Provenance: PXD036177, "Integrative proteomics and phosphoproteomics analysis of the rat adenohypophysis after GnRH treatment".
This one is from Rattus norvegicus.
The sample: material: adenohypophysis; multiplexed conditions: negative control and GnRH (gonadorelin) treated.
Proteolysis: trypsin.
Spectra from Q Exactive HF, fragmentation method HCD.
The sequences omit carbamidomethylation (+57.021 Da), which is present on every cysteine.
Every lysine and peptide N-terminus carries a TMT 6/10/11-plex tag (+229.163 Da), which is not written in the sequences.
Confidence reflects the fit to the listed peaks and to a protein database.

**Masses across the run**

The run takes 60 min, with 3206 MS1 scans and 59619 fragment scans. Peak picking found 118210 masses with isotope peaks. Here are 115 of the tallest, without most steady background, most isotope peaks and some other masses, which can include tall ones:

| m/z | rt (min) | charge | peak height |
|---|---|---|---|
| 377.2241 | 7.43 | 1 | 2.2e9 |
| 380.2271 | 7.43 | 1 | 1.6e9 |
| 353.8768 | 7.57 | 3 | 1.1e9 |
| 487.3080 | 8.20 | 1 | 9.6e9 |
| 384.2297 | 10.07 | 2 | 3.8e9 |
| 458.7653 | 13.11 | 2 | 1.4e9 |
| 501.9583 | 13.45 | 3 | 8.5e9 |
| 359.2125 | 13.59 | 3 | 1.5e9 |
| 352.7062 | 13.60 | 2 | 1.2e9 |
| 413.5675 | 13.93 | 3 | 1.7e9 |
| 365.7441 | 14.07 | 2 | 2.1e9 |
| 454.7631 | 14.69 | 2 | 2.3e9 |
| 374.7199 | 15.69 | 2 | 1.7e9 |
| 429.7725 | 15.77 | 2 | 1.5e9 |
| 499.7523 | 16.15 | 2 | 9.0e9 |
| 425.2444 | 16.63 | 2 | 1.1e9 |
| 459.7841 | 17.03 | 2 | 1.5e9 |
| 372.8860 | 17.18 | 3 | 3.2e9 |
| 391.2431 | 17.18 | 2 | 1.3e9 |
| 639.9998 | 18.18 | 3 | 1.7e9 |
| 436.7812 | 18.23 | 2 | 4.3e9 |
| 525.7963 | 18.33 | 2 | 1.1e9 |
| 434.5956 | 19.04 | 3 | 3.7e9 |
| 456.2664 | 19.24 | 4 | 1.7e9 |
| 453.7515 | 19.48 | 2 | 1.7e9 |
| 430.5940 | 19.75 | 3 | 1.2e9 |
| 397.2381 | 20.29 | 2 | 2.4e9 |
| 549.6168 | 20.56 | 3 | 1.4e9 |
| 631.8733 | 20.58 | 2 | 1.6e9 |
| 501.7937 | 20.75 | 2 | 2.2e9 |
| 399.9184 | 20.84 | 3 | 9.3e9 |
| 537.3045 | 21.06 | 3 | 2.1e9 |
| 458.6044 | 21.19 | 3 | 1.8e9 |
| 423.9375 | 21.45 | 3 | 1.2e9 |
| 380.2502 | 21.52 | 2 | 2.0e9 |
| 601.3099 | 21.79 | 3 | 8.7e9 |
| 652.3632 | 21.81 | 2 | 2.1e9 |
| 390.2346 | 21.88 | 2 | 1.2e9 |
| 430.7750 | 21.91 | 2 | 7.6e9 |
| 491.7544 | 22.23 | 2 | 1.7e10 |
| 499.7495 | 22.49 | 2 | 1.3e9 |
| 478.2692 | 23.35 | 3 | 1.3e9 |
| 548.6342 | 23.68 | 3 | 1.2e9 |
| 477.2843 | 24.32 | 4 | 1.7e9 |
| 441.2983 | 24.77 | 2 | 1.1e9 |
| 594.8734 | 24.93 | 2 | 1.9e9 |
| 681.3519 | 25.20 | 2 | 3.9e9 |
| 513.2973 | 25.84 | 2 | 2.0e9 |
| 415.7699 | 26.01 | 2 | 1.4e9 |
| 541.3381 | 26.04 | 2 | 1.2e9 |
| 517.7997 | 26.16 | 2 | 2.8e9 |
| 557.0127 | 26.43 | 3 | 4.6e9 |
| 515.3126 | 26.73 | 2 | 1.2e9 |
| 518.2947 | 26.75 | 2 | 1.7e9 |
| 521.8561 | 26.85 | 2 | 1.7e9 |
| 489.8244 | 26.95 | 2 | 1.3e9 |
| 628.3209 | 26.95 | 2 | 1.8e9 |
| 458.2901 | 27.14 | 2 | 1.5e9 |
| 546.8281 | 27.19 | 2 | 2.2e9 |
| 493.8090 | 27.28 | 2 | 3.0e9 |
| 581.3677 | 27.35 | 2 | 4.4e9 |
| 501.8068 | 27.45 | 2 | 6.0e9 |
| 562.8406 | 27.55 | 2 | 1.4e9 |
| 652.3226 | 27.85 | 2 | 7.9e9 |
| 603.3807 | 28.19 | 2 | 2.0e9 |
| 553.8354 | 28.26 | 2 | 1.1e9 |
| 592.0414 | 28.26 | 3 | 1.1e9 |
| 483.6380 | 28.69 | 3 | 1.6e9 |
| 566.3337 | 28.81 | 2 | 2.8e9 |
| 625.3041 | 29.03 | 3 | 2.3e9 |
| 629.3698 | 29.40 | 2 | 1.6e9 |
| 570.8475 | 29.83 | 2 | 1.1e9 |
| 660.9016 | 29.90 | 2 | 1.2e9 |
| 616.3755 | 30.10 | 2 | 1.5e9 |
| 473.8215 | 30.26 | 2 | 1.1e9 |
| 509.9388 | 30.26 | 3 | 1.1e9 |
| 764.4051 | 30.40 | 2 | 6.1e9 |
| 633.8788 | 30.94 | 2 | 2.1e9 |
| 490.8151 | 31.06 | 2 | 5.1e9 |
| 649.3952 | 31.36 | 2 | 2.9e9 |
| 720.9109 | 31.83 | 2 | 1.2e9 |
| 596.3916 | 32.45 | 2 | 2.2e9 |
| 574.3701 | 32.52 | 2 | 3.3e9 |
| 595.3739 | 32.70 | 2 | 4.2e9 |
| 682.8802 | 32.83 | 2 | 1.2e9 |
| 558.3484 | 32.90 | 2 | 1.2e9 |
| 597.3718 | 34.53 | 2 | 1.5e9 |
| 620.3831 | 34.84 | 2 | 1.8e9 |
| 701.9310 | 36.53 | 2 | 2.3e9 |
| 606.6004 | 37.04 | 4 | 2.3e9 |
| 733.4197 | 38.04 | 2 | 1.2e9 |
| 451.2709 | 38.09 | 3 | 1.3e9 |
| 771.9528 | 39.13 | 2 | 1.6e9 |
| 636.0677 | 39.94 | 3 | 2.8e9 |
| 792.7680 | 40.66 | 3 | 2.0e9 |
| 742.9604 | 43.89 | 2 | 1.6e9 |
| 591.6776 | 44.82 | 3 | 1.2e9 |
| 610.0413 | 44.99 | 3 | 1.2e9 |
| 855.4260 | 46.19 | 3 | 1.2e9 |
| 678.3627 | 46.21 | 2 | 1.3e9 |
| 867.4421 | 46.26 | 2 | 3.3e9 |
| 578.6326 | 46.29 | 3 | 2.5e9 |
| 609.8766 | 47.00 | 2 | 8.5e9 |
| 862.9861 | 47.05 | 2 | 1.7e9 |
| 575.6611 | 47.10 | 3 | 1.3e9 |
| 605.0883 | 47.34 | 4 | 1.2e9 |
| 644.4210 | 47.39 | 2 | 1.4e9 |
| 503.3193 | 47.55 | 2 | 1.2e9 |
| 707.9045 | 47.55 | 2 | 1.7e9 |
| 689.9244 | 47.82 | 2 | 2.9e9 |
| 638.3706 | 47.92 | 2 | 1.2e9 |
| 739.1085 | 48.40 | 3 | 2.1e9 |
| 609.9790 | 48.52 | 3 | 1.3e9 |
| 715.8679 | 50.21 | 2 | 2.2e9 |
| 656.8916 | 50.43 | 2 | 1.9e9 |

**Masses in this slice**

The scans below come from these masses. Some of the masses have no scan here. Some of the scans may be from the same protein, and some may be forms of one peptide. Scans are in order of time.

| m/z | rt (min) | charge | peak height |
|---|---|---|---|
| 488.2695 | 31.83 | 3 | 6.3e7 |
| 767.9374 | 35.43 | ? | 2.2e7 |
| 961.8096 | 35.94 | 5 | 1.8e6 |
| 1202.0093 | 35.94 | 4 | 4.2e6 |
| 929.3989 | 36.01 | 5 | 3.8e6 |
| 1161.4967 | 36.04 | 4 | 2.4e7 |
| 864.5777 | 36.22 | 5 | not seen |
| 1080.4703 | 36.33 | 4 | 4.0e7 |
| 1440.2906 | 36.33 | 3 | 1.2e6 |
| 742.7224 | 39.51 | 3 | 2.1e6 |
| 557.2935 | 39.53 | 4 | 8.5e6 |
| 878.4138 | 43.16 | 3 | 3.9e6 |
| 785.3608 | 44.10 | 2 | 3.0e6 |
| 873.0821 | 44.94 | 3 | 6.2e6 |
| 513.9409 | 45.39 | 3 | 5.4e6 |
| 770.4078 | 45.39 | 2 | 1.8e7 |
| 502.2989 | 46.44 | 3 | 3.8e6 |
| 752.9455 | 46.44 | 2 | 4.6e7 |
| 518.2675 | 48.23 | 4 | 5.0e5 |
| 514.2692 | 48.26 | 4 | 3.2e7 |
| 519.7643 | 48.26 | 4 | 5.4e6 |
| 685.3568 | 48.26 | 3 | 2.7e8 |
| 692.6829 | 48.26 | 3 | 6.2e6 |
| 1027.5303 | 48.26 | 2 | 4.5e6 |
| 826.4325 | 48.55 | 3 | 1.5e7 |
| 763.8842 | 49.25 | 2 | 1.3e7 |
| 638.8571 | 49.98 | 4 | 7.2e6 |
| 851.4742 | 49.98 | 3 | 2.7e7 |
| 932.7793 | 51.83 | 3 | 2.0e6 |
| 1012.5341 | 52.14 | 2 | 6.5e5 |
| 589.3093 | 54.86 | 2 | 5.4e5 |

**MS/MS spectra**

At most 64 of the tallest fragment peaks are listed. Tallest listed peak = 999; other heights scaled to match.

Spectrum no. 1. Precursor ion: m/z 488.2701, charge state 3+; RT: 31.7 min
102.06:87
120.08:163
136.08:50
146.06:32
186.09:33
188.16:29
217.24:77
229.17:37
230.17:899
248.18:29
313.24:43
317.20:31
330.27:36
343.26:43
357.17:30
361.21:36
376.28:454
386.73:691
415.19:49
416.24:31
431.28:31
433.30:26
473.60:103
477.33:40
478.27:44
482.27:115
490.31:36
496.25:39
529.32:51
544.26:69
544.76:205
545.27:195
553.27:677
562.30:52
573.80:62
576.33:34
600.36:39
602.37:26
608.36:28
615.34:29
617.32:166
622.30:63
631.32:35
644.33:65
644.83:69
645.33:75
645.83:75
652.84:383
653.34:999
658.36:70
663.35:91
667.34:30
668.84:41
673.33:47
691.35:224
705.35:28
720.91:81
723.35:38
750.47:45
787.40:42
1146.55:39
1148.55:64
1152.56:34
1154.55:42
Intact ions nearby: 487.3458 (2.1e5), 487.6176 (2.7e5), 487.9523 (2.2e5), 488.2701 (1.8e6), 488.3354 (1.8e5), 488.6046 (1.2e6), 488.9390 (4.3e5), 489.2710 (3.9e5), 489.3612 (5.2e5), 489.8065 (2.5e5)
Assignments: 376.28: y1 +K, 750.47: y4 +FLN, 573.80: y8 2+, 317.20: b1 +S, 562.30: b4 +GTS, 482.27: parent-H2O 3+, 120.08: Imm-F, 230.17: whole tag
Peptide call: SGTSEFLNK with a sodium ion in place of a proton (+21.982 Da); the site is not settled (tentative, 40%)

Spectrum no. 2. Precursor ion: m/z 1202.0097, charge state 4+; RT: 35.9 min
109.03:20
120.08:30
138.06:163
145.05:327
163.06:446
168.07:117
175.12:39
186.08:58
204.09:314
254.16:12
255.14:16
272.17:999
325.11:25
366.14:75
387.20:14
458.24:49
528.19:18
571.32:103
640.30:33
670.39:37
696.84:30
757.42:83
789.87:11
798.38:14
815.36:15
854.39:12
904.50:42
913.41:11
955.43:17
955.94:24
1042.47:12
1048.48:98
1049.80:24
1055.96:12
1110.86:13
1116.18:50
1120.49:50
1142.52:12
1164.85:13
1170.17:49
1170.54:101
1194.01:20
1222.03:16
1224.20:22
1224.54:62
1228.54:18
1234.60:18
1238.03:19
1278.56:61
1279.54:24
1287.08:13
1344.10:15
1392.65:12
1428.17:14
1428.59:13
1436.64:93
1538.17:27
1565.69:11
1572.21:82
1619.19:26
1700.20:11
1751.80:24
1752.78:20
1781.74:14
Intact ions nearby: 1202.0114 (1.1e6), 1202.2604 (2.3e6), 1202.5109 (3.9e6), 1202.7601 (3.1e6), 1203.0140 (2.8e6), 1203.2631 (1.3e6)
Assignments: 175.12: y1 +R, 272.17: y2 +P, 387.20: y3 +D, 458.24: y4 +A, 571.32: y5 +I, 670.39: y6 +V, 757.42: y7 +S, 904.50: y8 +F, 1234.60: y11 +SNE, 1751.80: y15, 254.16: y2-H2O, 255.14: y2-NH3, 138.06: ox HexNAc fragment, 168.07: ox HexNAc-2H2O, 186.08: ox HexNAc-H2O, 204.09: ox HexNAc, 366.14: ox HexHexNAc, 528.19: ox Hex2HexNAc, 1048.48: Y1 3+, 1116.18: Y2 3+, 120.08: Imm-F
Peptide call: HNN[Glycan:HexNAc2Hex9]DTQHIWESDSNEFSVIADPR (fairly confident, 90%)

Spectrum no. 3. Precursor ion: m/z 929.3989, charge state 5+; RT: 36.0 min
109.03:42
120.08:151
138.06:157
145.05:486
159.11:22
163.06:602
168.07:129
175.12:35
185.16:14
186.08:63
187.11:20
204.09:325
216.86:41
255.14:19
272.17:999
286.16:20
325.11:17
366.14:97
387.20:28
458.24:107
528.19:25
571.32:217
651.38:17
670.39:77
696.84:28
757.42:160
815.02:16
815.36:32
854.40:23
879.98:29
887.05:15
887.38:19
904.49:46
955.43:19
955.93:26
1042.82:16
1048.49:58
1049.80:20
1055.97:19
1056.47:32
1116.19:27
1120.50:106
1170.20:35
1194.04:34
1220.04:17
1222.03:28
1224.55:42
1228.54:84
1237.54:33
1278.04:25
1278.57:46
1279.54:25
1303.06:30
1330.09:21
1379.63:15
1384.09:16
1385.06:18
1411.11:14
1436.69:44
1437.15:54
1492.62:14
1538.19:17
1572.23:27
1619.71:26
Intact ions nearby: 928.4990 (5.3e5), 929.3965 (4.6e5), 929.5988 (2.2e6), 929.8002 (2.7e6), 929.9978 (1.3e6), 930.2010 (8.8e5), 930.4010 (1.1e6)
Assignments: 175.12: y1 +R, 272.17: y2 +P, 387.20: y3 +D, 458.24: y4 +A, 571.32: y5 +I, 286.16: y5 2+, 670.39: y6 +V, 757.42: y7 +S, 904.49: y8 +F, 255.14: y2-NH3, 1278.57: y22-H2O 2+, 138.06: ox HexNAc fragment, 168.07: ox HexNAc-2H2O, 186.08: ox HexNAc-H2O, 204.09: ox HexNAc, 366.14: ox HexHexNAc, 528.19: ox Hex2HexNAc, 1048.49: Y1 3+, 1116.19: Y2 3+, 1170.20: Y3 3+, 1572.23: Y1 2+, 159.11: int. SV-CO, 187.11: int. SV, 120.08: Imm-F
Peptide call: HNN[Glycan:HexNAc2Hex8]DTQHIWESDSNEFSVIADPR (fairly confident, 90%)

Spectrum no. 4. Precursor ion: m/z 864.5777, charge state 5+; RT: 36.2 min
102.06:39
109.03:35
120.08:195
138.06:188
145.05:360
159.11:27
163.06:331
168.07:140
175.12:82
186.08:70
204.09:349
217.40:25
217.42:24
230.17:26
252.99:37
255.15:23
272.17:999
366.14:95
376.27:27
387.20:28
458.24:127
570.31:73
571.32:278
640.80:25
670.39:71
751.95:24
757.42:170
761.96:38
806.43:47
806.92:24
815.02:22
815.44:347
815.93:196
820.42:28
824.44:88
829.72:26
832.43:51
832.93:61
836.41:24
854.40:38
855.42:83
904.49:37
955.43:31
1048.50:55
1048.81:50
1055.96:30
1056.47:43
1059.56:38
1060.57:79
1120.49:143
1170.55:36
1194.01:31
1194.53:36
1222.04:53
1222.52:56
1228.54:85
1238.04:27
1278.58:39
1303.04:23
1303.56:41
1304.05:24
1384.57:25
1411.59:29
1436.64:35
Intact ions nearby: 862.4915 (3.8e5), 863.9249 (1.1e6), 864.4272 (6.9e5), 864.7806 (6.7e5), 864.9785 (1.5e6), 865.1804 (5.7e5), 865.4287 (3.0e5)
Assignments: none made
Peptide call: unknown

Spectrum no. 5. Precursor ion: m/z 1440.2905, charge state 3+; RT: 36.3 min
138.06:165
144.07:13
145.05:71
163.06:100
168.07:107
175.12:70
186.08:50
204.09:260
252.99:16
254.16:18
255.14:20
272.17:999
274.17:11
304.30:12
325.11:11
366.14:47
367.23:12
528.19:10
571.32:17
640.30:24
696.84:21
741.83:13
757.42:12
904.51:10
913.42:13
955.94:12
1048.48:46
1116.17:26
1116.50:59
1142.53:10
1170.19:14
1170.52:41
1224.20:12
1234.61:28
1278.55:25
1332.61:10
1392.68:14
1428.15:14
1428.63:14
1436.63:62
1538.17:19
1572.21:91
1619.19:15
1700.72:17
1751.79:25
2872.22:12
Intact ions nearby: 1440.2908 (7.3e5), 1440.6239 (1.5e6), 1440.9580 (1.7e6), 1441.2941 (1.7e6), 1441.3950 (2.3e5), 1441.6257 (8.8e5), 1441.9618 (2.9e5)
Assignments: 175.12: y1 +R, 272.17: y2 +P, 571.32: y5 +IAD, 757.42: y7 +SV, 1234.61: y11, 1751.79: y15, 367.23: b1 +H, 254.16: y2-H2O, 255.14: y2-NH3, 1332.61: y12-NH3, 138.06: ox HexNAc fragment, 144.07: ox HexNAc fragment, 168.07: ox HexNAc-2H2O, 186.08: ox HexNAc-H2O, 204.09: ox HexNAc, 366.14: ox HexHexNAc, 528.19: ox Hex2HexNAc, 1048.48: Y1 3+, 1170.19: Y3 3+, 1170.52: Y3 3+ isotope
Peptide call: HNN[Glycan:HexNAc2Hex6]DTQHIWESDSNEFSVIADPR (fairly confident, 90%)

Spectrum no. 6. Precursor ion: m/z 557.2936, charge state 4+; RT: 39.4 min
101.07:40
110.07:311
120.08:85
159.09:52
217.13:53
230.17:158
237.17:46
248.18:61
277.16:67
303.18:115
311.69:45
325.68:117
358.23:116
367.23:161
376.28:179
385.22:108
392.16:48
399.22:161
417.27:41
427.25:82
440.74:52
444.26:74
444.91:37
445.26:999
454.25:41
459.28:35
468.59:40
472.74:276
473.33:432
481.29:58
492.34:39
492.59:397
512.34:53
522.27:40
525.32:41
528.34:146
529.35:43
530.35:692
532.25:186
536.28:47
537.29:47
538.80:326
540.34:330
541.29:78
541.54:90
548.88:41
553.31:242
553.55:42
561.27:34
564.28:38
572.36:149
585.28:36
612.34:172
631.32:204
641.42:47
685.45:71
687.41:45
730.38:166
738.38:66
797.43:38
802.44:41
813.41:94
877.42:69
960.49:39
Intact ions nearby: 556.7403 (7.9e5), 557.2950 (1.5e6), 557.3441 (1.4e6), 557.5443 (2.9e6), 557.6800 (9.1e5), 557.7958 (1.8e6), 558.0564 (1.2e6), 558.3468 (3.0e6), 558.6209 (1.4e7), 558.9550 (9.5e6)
Assignments: 376.28: y1 +K, 473.33: y2 +P, 237.17: y2 2+, 481.29: b6 2+, 538.80: b7 2+ +D, 612.34: b8 2+ +F, 454.25: b9 3+ +H, 738.38: b10 2+ +D, 492.59: b10 3+, 877.42: b12 2+ +M[Oxidation]M, 585.28: b12 3+, 687.41: y4-CH4SO, 802.44: y5-CH4SO, 541.29: parent-CH4SO 4+, 110.07: Imm-H, 120.08: Imm-F, 230.17: whole tag, 541.54: parent-CH4SO 4+ isotope
Peptide call: RVFITDDFHDM[Oxidation]MPK (tentative, 55%); or RVFITDDFHDMM[Oxidation]PK (tentative, 40%)
Positional isomers that this scan does not fully resolve.

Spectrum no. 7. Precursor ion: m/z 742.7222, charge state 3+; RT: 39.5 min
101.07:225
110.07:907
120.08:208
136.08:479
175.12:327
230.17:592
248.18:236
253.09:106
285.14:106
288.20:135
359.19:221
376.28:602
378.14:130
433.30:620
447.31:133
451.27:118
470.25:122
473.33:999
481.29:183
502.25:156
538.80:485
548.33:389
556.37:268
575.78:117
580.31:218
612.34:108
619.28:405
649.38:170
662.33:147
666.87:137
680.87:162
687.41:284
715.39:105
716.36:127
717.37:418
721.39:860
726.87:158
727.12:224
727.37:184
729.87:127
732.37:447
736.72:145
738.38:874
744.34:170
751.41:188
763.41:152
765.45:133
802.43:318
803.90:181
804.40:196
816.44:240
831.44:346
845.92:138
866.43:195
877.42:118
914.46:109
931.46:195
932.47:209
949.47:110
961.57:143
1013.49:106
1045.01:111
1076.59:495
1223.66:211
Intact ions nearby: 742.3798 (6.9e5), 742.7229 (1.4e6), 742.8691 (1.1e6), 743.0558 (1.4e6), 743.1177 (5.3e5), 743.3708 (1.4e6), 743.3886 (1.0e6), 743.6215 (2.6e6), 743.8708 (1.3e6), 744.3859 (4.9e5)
Assignments: 376.28: y1 +K, 473.33: y2 +P, 751.41: y4 +MM[Oxidation], 866.43: y5 +D, 502.25: y6 2+ +H, 575.78: y7 2+ +F, 961.57: b6, 481.29: b6 2+, 1076.59: b7 +D, 538.80: b7 2+, 1223.66: b8 +F, 612.34: b8 2+, 680.87: b9 2+ +H, 738.38: b10 2+ +D, 803.90: b11 2+ +M, 877.42: b12 2+ +M[Oxidation], 556.37: y3-CH4SO, 687.41: y4-CH4SO, 802.43: y5-CH4SO, 470.25: y6-CH4SO 2+, 729.87: b10-NH3 2+, 721.39: parent-CH4SO 3+, 736.72: parent-H2O 3+, 110.07: Imm-H, 120.08: Imm-F, 230.17: whole tag, 804.40: b11 2+ isotope
Peptide call: RVFITDDFHDMM[Oxidation]PK (fairly confident, 95%); or RVFITDDFHDM[Oxidation]MPK (doubtful, 5%)
Positional isomers that this scan does not fully resolve.

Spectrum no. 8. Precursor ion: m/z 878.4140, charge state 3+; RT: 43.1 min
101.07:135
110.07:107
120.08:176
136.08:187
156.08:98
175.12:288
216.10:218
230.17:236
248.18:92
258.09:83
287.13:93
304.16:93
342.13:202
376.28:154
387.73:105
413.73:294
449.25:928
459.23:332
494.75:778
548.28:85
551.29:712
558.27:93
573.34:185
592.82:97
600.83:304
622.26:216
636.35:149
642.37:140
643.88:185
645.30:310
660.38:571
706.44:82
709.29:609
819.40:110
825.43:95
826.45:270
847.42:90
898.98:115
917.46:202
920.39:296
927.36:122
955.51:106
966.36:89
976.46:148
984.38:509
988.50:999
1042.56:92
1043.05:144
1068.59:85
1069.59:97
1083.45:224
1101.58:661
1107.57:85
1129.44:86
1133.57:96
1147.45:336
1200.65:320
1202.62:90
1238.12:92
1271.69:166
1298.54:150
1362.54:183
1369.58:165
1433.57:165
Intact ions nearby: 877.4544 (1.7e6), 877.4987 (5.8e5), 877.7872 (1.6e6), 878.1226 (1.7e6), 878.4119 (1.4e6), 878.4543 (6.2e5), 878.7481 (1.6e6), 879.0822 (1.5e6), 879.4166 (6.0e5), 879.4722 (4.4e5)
Assignments: 175.12: y1 +R, 304.16: y2 +E, 622.26: y5 +GNM[Oxidation], 709.29: y6 +S, 927.36: y7 +W[Dioxidation], 984.38: y8 +G, 1147.45: y9 +Y, 1362.54: y11 +SQ, 1433.57: y12 +A, 573.34: b3 +LTE, 660.38: b4 +S, 917.46: b6 +PC, 988.50: b7 +A, 1101.58: b8 +L, 1200.65: b9 +V, 1271.69: b10 +A, 558.27: y5-CH4SO, 645.30: y6-CH4SO, 920.39: y8-CH4SO, 1083.45: y9-CH4SO, 1129.44: y9-H2O, 1298.54: y11-CH4SO, 1369.58: y12-CH4SO, 642.37: b4-H2O, 216.10: int. SQ, 258.09: int. PC, 101.07: Imm-Q, 136.08: Imm-Y, 230.17: whole tag
Peptide call: LTESPCALVASQYGW[Dioxidation]SGNM[Oxidation]ER (fairly confident, 90%)

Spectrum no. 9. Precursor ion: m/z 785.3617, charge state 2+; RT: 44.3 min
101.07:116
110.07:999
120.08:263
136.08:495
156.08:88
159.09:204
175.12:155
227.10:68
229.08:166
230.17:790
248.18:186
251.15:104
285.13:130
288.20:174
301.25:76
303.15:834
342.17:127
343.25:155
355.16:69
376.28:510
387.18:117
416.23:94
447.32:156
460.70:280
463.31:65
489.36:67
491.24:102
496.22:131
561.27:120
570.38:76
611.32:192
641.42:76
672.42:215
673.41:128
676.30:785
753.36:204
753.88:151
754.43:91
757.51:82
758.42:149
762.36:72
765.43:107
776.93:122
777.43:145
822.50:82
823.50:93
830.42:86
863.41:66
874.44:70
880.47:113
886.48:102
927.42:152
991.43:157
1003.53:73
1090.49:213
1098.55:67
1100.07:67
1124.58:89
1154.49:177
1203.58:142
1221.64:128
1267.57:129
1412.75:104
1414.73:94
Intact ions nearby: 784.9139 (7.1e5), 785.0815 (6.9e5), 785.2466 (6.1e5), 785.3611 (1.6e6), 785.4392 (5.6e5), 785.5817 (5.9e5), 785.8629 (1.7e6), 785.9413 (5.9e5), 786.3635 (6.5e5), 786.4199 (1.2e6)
Assignments: 303.15: y2 +HF, 416.23: y3 +I, 561.27: b3 +ESD, 676.30: b4 +D, 991.43: b7 +PM[Oxidation]A, 1154.49: b8 +Y, 1267.57: b9 +I, 285.13: y2-H2O, 830.42: y7-CH4SO, 496.22: y8-H2O 2+, 927.42: b7-CH4SO, 1090.49: b8-CH4SO, 1203.58: b9-CH4SO, 753.36: parent-CH4SO 2+, 110.07: Imm-H, 120.08: Imm-F, 136.08: Imm-Y, 230.17: whole tag
Peptide call: ESDDPM[Oxidation]AYIHF (fairly confident, 95%)

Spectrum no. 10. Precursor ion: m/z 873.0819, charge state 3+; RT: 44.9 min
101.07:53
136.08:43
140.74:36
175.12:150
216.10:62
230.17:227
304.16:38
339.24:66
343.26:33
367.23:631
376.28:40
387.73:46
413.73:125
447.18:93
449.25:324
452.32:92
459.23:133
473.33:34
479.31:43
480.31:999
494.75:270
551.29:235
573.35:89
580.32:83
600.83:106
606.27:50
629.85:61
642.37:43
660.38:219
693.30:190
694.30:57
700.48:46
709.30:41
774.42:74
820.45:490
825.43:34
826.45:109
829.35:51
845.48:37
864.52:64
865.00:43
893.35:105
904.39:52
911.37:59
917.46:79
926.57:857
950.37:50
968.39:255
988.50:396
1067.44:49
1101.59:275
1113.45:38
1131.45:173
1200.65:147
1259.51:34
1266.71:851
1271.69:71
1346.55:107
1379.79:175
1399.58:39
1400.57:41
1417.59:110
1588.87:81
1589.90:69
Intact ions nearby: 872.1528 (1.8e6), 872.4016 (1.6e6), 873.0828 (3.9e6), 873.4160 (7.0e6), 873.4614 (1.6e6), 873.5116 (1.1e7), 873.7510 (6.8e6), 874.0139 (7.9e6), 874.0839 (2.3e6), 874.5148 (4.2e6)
Against scan 8, this peptide measures about 16.00 Da lighter. The peaks in common include that scan's b4, b6, b7, b8, b9, b10, y1 and y2. Moved by the same mass: scan 8's y5 to 606.27, y6 to 693.30, y7 to 911.37, y8 to 968.39, y9 to 1131.45.
Assignments: 175.12: y1 +R, 304.16: y2 +E, 606.27: y5 +GNM, 693.30: y6 +S, 911.37: y7 +W[Dioxidation], 968.39: y8 +G, 1131.45: y9 +Y, 1259.51: y10 +Q, 1346.55: y11 +S, 1417.59: y12 +A, 709.30: y12 2+, 343.26: b1 +L, 573.35: b3 +TE, 660.38: b4 +S, 917.46: b6 +PC, 988.50: b7 +A, 1101.59: b8 +L, 1200.65: b9 +V, 1271.69: b10 +A, 893.35: y7-H2O, 447.18: y7-H2O 2+, 950.37: y8-H2O, 1113.45: y9-H2O, 1399.58: y12-H2O, 1400.57: y12-NH3, 642.37: b4-H2O, 101.07: Imm-Q, 136.08: Imm-Y, 230.17: whole tag
Peptide call: LTESPCALVASQYGW[Dioxidation]SGNMER (fairly confident, 90%)

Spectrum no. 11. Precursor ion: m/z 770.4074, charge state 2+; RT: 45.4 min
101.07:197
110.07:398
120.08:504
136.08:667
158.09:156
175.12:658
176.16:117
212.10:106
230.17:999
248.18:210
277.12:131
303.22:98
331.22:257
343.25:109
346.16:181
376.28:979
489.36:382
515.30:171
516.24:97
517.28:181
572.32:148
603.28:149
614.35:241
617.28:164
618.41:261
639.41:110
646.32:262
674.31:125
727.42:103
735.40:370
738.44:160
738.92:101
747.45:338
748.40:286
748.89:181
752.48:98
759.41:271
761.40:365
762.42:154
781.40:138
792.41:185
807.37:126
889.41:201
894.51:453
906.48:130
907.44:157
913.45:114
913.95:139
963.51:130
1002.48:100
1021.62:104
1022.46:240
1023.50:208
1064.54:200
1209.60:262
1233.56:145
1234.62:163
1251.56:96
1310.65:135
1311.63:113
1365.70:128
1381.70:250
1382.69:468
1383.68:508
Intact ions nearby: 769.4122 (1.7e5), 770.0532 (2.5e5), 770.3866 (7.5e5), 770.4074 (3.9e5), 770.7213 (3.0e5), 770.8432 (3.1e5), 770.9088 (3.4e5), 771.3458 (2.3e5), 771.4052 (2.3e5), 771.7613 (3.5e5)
Assignments: 175.12: y1 +R, 781.40: y7, 1209.60: y11, 331.22: b1 +T, 517.28: b3 +GE, 646.32: b4 +E, 759.41: b5 +I, 906.48: b6 +F, 963.51: b7 +G, 1064.54: b8 +T, 1365.70: b11 +IGM, 158.09: y1-NH3, 346.16: y3-NH3, 303.22: a1, 761.40: parent-H2O 2+, 120.08: Imm-F, 230.17: whole tag
Peptide call: TGEEIFGTIGMR (confident, 99%)

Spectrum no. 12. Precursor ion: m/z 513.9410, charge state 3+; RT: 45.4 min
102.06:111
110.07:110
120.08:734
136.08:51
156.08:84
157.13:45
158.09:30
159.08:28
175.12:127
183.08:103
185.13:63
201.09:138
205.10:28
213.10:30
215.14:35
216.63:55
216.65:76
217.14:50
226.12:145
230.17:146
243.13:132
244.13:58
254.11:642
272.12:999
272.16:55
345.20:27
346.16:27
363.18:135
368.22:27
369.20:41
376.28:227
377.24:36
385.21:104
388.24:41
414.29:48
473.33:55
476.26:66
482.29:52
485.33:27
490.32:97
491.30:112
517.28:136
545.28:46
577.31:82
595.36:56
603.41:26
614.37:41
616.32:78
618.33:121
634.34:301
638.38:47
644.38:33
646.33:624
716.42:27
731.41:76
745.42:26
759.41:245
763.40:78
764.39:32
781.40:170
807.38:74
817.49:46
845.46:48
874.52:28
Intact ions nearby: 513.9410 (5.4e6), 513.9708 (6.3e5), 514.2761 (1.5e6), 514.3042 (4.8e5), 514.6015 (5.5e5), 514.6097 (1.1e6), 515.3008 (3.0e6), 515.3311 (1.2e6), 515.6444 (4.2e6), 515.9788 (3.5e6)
Same neutral mass as scan 11, at another charge and at about the same time. Shared peaks include that scan's b3, b4, b5, y1 and y7.
Assignments: 175.12: y1 +R, 363.18: y3 +GM, 577.31: y5 +TI, 634.34: y6 +G, 781.40: y7 +F, 388.24: b2 +TG, 517.28: b3 +E, 646.33: b4 +E, 759.41: b5 +I, 158.09: y1-NH3, 346.16: y3-NH3, 616.32: y6-H2O, 763.40: y7-H2O, 618.33: a4, 731.41: a5, 102.06: Imm-E, 120.08: Imm-F, 230.17: whole tag
Peptide call: TGEEIFGTIGMR (confident, 99%)

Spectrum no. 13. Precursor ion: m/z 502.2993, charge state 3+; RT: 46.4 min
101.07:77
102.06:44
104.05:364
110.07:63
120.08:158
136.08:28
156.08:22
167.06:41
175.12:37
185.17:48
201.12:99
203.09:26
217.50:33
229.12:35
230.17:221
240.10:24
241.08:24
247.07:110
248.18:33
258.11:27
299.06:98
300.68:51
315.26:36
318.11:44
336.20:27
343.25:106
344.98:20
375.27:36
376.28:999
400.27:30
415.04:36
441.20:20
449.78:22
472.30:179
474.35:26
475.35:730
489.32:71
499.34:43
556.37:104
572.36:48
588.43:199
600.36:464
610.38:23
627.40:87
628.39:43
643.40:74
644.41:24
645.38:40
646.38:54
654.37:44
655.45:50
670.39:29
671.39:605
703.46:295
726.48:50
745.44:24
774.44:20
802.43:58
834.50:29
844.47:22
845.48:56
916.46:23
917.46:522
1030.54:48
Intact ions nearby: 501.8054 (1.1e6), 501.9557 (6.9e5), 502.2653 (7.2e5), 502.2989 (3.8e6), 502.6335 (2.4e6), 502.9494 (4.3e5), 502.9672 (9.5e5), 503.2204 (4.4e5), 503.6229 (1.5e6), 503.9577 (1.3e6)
Assignments: 376.28: y1 +K, 475.35: y2 +V, 588.43: y3 +L, 703.46: y4 +D, 834.50: y5 +M, 343.25: b1 +I, 472.30: b2 +E, 600.36: b3 +Q, 671.39: b4 +A, 802.43: b5 +M, 917.46: b6 +D, 1030.54: b7 +L, 654.37: b4-NH3, 315.26: a1, 572.36: a3, 643.40: a4, 774.44: a5, 201.12: int. DL-CO, 203.09: int. AM, 229.12: int. DL, 240.10: int. EQ-H2O, 247.07: int. MD, 258.11: int. EQ, 318.11: int. AMD, 101.07: Imm-Q, 102.06: Imm-E, 104.05: Imm-M, 230.17: whole tag
Peptide call: IEQAMDLVK (confident, 99%)

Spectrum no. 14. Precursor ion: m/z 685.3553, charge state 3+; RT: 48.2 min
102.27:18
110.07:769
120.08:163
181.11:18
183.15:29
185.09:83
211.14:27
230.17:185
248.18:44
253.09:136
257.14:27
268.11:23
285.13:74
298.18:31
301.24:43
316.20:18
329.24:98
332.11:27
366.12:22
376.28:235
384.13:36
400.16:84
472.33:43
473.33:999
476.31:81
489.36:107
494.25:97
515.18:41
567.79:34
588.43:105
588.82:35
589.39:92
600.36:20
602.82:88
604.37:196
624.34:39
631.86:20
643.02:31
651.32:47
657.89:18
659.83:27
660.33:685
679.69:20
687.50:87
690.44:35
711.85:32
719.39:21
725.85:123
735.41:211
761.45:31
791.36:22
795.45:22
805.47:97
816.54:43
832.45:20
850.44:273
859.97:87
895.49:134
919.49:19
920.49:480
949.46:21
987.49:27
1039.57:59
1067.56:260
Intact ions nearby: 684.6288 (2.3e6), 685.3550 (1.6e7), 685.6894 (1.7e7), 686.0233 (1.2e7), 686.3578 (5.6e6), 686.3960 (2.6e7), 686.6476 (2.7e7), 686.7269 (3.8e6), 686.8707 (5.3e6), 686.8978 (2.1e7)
Compared with scan 7, the neutral mass is about 172.10 Da lighter. Shared peaks include that scan's y1 and y2. Moved by the same mass, divided by the ion's charge: scan 7's b12 2+ to 791.36 (b11 2+ here).
Assignments: 376.28: y1 +K, 473.33: y2 +P, 604.37: y3 +M, 735.41: y4 +M, 850.44: y5 +D, 987.49: y6 +H, 494.25: y6 2+, 567.79: y7 2+ +F, 329.24: b1 +V, 476.31: b2 +F, 589.39: b3 +I, 690.44: b4 +T, 805.47: b5 +D, 920.49: b6 +D, 1067.56: b7 +F, 602.82: b8 2+ +H, 660.33: b9 2+ +D, 725.85: b10 2+ +M, 791.36: b11 2+ +M, 651.32: b9-H2O 2+, 301.24: a1, 1039.57: a7, 679.69: parent-NH3 3+, 253.09: int. HD, 257.14: int. FH-CO, 285.13: int. FH, 332.11: int. TDD, 384.13: int. HDM, 400.16: int. DFH, 110.07: Imm-H, 120.08: Imm-F, 230.17: whole tag
Peptide call: VFITDDFHDMMPK (confident, 99%)

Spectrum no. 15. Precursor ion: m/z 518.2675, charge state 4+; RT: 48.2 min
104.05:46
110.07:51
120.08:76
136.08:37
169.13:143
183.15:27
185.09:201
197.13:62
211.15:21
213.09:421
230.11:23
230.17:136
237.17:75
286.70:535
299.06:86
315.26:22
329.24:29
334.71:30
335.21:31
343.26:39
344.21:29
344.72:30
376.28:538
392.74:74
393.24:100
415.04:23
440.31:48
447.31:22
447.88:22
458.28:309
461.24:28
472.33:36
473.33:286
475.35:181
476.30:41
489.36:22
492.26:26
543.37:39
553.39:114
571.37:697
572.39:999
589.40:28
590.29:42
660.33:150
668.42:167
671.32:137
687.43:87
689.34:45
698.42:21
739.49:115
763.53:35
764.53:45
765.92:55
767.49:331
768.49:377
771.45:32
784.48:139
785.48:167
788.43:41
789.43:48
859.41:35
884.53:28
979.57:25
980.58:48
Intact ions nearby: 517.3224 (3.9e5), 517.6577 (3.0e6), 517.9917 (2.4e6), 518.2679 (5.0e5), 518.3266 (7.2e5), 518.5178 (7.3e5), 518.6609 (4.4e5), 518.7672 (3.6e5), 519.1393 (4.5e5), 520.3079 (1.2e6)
Relative to scan 14, this peptide measures about 16.00 Da heavier. Shared peaks include that scan's b1, b2, b3, b9 2+, y1 and y2.
Assignments: 376.28: y1 +K, 473.33: y2 +P, 237.17: y2 2+, 329.24: b1 +V, 476.30: b2 +F, 589.40: b3 +I, 660.33: b9 2+, 104.05: Imm-M, 110.07: Imm-H, 120.08: Imm-F, 230.17: whole tag
Peptide call: VFITDDFHDM[Oxidation]MPK (tentative, 60%); or VFITDDFHDMM[Oxidation]PK (tentative, 40%)
Positional isomers that this scan does not fully resolve.

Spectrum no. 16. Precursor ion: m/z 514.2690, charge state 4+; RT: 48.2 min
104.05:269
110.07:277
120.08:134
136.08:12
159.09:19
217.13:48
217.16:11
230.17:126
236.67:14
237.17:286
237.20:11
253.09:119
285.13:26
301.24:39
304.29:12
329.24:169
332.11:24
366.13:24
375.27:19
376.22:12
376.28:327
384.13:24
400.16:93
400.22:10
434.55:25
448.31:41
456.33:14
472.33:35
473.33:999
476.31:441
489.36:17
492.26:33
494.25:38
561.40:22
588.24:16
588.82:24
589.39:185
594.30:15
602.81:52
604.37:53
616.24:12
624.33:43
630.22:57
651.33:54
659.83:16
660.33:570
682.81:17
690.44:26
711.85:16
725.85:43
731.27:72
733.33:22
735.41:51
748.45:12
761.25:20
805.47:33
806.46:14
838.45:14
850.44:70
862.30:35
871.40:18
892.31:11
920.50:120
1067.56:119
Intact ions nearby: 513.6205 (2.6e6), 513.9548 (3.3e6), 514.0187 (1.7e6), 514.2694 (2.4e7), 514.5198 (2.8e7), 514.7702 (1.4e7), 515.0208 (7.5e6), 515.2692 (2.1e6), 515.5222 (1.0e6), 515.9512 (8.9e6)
The same neutral mass as scan 14, at another charge and at about the same time. Recurring here: that scan's b9 2+, b10 2+, y1, y2, y3, y4, y5 and y6 2+.
Assignments: 376.28: y1 +K, 473.33: y2 +P, 237.17: y2 2+, 604.37: y3 +M, 735.41: y4 +M, 850.44: y5 +D, 494.25: y6 2+ +H, 682.81: y9 2+ +DDF, 733.33: y10 2+ +T, 329.24: b1 +V, 476.31: b2 +F, 589.39: b3 +I, 690.44: b4 +T, 805.47: b5 +D, 920.50: b6 +D, 1067.56: b7 +F, 602.81: b8 2+ +H, 660.33: b9 2+ +D, 725.85: b10 2+ +M, 651.33: b9-H2O 2+, 301.24: a1, 448.31: a2, 561.40: a3, 253.09: int. HD, 285.13: int. FH, 332.11: int. TDD, 384.13: int. HDM, 400.16: int. DFH, 104.05: Imm-M, 110.07: Imm-H, 120.08: Imm-F, 230.17: whole tag
Peptide call: VFITDDFHDMMPK (confident, 99%)

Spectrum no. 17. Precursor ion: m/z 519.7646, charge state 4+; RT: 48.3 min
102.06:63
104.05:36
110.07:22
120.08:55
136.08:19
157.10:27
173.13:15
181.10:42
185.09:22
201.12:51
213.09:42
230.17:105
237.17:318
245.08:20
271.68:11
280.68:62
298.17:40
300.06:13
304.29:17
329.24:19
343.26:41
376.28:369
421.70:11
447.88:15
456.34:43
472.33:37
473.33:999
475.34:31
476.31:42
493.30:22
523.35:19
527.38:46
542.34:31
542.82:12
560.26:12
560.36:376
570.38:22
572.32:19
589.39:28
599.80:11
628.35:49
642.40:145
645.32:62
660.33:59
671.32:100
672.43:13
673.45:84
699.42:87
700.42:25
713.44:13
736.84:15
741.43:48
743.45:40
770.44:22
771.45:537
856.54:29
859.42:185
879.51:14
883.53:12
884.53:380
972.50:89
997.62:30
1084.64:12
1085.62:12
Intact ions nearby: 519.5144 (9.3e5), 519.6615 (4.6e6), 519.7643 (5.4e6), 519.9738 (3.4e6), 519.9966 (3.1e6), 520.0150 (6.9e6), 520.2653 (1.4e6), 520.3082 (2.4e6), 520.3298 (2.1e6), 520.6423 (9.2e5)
Compared with scan 16, the neutral mass is about 21.98 Da heavier. The peaks in common include that scan's b1, b2, b3, y1, y2 and y2 2+. Shifted by that mass, divided by the ion's charge: that scan's b9 2+ to 671.32, b10 2+ to 736.84.
Assignments: 376.28: y1 +K, 473.33: y2 +P, 237.17: y2 2+, 329.24: b1 +V, 476.31: b2 +F, 589.39: b3 +I, 671.32: b9 2+, 736.84: b10 2+ +M, 672.43: b4-H2O, 104.05: Imm-M, 110.07: Imm-H, 120.08: Imm-F, 230.17: whole tag
Peptide call: VFITDDFHDMMPK + a sodium ion in place of a proton (+21.982 Da) (site open) (fairly confident, 90%)

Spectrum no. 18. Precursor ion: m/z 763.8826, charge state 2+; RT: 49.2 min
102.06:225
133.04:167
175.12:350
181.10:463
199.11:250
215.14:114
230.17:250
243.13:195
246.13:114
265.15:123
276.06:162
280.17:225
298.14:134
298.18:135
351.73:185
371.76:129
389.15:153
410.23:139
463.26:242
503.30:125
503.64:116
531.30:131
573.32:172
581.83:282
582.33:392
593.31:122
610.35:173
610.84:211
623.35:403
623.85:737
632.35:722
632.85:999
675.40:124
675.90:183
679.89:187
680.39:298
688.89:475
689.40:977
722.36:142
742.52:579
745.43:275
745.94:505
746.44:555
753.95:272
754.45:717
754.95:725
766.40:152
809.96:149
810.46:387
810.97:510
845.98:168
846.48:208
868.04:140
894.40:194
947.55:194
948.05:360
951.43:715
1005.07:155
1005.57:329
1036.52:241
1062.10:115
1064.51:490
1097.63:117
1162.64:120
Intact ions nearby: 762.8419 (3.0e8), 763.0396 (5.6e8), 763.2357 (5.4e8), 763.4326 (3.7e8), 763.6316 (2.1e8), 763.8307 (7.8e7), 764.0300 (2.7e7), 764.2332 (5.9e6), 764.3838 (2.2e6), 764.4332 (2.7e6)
Assignments: 265.15: y2 +VF, 463.26: y4 +PT, 593.31: b3 +AEY, 722.36: b4 +E, 894.40: b6 +GD, 951.43: b7 +G, 1064.51: b8 +I, 1036.52: a8, 102.06: Imm-E, 230.17: whole tag
Peptide call: AEYEGDGIPTVF (leaning, 75%)

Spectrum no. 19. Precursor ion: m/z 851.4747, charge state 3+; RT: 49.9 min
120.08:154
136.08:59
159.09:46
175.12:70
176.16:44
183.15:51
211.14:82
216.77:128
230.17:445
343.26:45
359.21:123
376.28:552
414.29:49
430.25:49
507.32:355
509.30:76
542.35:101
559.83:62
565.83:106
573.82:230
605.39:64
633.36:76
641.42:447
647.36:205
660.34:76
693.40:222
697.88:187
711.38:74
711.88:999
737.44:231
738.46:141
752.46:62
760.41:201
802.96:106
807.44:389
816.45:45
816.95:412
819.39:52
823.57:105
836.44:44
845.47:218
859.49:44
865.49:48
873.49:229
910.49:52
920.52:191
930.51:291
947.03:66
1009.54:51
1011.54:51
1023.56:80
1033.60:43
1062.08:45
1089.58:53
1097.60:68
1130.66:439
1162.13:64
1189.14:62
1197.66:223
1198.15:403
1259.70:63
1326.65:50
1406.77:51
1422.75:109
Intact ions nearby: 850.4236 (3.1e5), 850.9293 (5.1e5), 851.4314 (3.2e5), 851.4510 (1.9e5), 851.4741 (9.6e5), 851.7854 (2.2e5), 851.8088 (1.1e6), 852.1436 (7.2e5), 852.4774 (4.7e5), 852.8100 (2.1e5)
Assignments: 376.28: y1 +K, 507.32: y2 +M, 693.40: y3 +W, 807.44: y4 +N, 920.52: y5 +L, 1033.60: y6 +L, 1130.66: y7 +P, 565.83: y7 2+, 1259.70: y8 +E, 1406.77: y9 +F, 947.03: y11 2+ +KE, 1062.08: y13 2+ +TE, 1097.60: y14 2+ +A, 359.21: b1 +E, 430.25: b2 +A, 660.34: b4 +TE, 509.30: b5 2+ +K, 573.82: b6 2+ +E, 647.36: b7 2+ +F, 1422.75: b8 +E, 711.88: b8 2+, 760.41: b9 2+ +P, 816.95: b10 2+ +L, 873.49: b11 2+ +L, 930.51: b12 2+ +N, 1023.56: b13 2+ +W, 845.47: parent-H2O 3+, 183.15: int. PL-CO, 211.14: int. PL, 120.08: Imm-F, 159.09: Imm-W, 230.17: whole tag
Peptide call: EATEKEFEPLLNWMK (confident, 99%)

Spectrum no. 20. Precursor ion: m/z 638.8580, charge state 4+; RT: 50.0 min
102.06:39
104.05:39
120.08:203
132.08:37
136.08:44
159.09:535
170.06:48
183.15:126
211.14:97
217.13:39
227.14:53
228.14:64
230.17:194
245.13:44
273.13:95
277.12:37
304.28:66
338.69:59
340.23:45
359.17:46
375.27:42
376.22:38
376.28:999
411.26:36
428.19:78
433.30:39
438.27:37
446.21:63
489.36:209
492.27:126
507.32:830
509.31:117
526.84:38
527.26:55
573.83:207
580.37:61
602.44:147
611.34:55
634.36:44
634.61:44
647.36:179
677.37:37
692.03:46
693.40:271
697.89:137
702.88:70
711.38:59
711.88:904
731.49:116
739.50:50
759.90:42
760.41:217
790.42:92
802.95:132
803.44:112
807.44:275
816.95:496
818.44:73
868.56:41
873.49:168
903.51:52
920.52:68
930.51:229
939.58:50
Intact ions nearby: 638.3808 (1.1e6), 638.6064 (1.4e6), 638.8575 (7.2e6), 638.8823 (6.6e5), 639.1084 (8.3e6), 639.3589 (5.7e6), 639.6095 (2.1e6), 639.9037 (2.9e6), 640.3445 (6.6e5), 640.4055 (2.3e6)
The same neutral mass as scan 19, in a different charge state and at about the same time. The peaks in common include that scan's b10 2+, b11 2+, b12 2+, y1, y2, y3, y4 and y5.
Assignments: 376.28: y1 +K, 507.32: y2 +M, 693.40: y3 +W, 807.44: y4 +N, 920.52: y5 +L, 509.31: b5 2+, 573.83: b6 2+ +E, 647.36: b7 2+ +F, 711.88: b8 2+ +E, 760.41: b9 2+ +P, 816.95: b10 2+ +L, 873.49: b11 2+ +L, 930.51: b12 2+ +N, 338.69: y3-NH3 2+, 790.42: y4-NH3, 759.90: y10-NH3 2+, 702.88: b8-H2O 2+, 634.36: parent-H2O 4+, 634.61: parent-NH3 4+, 183.15: int. PL-CO, 211.14: int. PL, 228.14: int. LN, 277.12: int. EF, 438.27: int. PLLN, 102.06: Imm-E, 104.05: Imm-M, 120.08: Imm-F, 159.09: Imm-W, 230.17: whole tag
Peptide call: EATEKEFEPLLNWMK (confident, 99%)

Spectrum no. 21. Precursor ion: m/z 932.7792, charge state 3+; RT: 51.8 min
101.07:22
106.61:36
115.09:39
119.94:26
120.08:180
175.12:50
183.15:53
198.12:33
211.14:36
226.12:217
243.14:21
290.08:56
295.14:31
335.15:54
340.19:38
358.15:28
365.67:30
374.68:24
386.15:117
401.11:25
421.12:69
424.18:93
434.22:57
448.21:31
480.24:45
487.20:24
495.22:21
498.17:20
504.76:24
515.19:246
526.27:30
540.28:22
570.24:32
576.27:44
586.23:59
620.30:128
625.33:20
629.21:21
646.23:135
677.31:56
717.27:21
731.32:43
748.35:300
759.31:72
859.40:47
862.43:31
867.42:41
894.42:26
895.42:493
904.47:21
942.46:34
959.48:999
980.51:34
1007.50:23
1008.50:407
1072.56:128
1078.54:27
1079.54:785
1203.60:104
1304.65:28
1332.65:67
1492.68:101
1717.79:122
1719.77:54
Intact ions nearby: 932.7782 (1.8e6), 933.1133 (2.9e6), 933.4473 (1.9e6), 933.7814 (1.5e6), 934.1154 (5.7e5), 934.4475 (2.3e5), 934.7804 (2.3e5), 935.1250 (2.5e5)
Assignments: 175.12: y1 +R, 335.15: y2 +C, 434.22: y3 +V, 620.30: y4 +W, 862.43: y6 +IE, 959.48: y7 +P, 480.24: y7 2+, 1072.56: y8 +I, 1203.60: y9 +M, 1332.65: y10 +E, 1492.68: y11 +C, 1717.79: y13 +PQ, 859.40: y13 2+, 576.27: b3 +CGE, 677.31: b4 +T, 748.35: b5 +A, 895.42: b6 +F, 1008.50: b7 +I, 1079.54: b8 +A, 1304.65: b10 +PQ, 731.32: y5-H2O, 867.42: a6, 980.51: a7, 183.15: int. IP-CO, 198.12: int. PQ-CO, 211.14: int. IP, 226.12: int. PQ, 290.08: int. CE, 340.19: int. PIE, 386.15: int. PQC, 421.12: int. CEM, 515.19: int. PQCE, 526.27: int. PIEW, 625.33: int. PIEWV, 646.23: int. PQCEM, 759.31: int. PQCEMI, 101.07: Imm-Q, 120.08: Imm-F
Peptide call: CGETAFIAPQCEMIPIEWVCR (confident, 99%)

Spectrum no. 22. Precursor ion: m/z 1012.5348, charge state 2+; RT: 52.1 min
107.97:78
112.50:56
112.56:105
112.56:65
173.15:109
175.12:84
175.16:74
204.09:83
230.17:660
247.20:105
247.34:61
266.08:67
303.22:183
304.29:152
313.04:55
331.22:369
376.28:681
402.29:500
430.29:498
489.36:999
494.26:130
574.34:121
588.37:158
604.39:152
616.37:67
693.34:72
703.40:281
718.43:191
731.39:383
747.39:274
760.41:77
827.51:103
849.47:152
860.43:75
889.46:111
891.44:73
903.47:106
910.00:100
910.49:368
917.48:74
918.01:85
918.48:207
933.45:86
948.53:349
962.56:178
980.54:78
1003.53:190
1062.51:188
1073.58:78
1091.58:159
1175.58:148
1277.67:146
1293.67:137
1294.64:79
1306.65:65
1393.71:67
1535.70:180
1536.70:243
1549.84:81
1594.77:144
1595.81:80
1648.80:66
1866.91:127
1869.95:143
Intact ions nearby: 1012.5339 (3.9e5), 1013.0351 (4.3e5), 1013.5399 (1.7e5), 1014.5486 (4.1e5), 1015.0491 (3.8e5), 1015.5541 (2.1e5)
Assignments: 376.28: y1 +K, 489.36: y2 +I, 604.39: y3 +D, 718.43: y4 +N, 849.47: y5 +M, 962.56: y6 +L, 1091.58: y7 +E, 1293.67: y8 +W[Oxidation], 1594.77: y10 +WD, 331.22: b1 +T, 430.29: b2 +V, 616.37: b3 +W, 731.39: b4 +D, 933.45: b5 +W[Oxidation], 1062.51: b6 +E, 1175.58: b7 +L, 1306.65: b8 +M, 1535.70: b10 +ND, 1648.80: b11 +I, 1073.58: y7-H2O, 303.22: a1, 402.29: a2, 588.37: a3, 703.40: a4, 1003.53: parent-H2O 2+, 230.17: whole tag, 1536.70: b10 isotope
Peptide call: TVWDW[Oxidation]ELMNDIK (confident, 99%)

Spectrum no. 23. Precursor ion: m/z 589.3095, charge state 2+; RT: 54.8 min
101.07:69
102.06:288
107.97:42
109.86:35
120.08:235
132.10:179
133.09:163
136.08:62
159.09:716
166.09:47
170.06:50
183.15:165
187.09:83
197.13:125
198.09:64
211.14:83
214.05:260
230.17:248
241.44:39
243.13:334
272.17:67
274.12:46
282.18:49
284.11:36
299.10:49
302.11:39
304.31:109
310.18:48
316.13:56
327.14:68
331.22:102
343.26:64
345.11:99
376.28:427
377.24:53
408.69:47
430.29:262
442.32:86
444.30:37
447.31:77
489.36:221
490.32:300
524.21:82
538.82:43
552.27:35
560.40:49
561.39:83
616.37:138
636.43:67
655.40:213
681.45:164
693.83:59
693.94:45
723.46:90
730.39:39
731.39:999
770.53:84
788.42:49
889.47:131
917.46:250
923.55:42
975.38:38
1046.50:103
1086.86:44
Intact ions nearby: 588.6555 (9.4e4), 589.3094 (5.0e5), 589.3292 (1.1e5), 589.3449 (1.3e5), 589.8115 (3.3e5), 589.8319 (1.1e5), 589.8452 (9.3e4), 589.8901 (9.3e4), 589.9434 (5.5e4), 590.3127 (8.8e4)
Relative to scan 22, this peptide measures about 846.45 Da lighter. The peaks in common include that scan's b1, b2, b3 and b4.
Assignments: 132.10: y1 +L, 331.22: b1 +T, 430.29: b2 +V, 616.37: b3 +W, 731.39: b4 +D, 917.46: b5 +W, 243.13: y2-H2O, 102.06: Imm-E, 159.09: Imm-W, 230.17: whole tag
Peptide call: TVWDWEL (confident, 98%)

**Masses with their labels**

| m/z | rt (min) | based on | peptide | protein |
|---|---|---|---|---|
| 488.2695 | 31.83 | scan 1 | SGTSEFLNK with a sodium ion in place of a proton (+21.982 Da); the site is not settled (only a guess) | Hsp90b1, if the peptide is right |
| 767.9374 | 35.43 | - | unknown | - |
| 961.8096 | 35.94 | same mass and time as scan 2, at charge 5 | HNN[Glycan:HexNAc2Hex9]DTQHIWESDSNEFSVIADPR | Hsp90b1 |
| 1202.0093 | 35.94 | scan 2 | HNN[Glycan:HexNAc2Hex9]DTQHIWESDSNEFSVIADPR | Hsp90b1 |
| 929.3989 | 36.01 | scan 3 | HNN[Glycan:HexNAc2Hex8]DTQHIWESDSNEFSVIADPR | Hsp90b1 |
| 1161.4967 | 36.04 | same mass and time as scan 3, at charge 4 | HNN[Glycan:HexNAc2Hex8]DTQHIWESDSNEFSVIADPR | Hsp90b1 |
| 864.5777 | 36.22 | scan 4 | unknown | - |
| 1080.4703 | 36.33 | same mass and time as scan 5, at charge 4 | HNN[Glycan:HexNAc2Hex6]DTQHIWESDSNEFSVIADPR | Hsp90b1 |
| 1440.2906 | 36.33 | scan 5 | HNN[Glycan:HexNAc2Hex6]DTQHIWESDSNEFSVIADPR | Hsp90b1 |
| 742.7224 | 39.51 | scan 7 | RVFITDDFHDMM[Oxidation]PK (site uncertain) | Hsp90b1 |
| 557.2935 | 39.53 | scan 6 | RVFITDDFHDM[Oxidation]MPK (site uncertain) | Hsp90b1 |
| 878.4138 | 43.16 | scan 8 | LTESPCALVASQYGW[Dioxidation]SGNM[Oxidation]ER | Hsp90b1 |
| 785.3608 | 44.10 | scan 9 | ESDDPM[Oxidation]AYIHF | Hsp90b1 |
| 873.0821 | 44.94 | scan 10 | LTESPCALVASQYGW[Dioxidation]SGNMER | Hsp90b1 |
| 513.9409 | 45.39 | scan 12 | TGEEIFGTIGMR | Prmt1 |
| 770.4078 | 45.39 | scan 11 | TGEEIFGTIGMR | Prmt1 |
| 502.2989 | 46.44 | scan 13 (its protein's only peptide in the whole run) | IEQAMDLVK | Tsc22d1 (or a close relative) (rests on one peptide) |
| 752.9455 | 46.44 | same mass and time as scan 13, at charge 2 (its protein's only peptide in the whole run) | IEQAMDLVK | Tsc22d1 (or a close relative) (rests on one peptide) |
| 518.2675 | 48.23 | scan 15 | VFITDDFHDM[Oxidation]MPK (site uncertain) | Hsp90b1 |
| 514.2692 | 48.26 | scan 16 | VFITDDFHDMMPK | Hsp90b1 |
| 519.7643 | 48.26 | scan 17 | VFITDDFHDMMPK with a sodium ion in place of a proton (+21.982 Da); the site is not settled | Hsp90b1 |
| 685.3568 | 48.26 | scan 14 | VFITDDFHDMMPK | Hsp90b1 |
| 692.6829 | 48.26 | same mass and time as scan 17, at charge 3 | VFITDDFHDMMPK with a sodium ion in place of a proton (+21.982 Da); the site is not settled | Hsp90b1 |
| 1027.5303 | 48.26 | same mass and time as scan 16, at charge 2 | VFITDDFHDMMPK | Hsp90b1 |
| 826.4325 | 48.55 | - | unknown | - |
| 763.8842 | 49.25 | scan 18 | AEYEGDGIPTVF (uncertain) | Paics, if the peptide is right |
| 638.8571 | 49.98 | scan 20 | EATEKEFEPLLNWMK | Hsp90b1 |
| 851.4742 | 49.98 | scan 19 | EATEKEFEPLLNWMK | Hsp90b1 |
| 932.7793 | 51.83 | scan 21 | CGETAFIAPQCEMIPIEWVCR | Paics |
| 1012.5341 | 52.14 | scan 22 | TVWDW[Oxidation]ELMNDIK | Hsp90b1 |
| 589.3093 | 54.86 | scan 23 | TVWDWEL | Hsp90b1 |

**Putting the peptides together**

- Scans 2, 3, 5, 6, 7, 8, 9, 10, 14, 15, 16, 17, 19, 20, 22 and 23: 8 peptides of Endoplasmin (Hsp90b1, Q66HD0). These scans cover residues 215-237, 329-340, 365-375, 415-428, 609-623 and 640-660 of its 804 residues. Scan 1 may belong here too.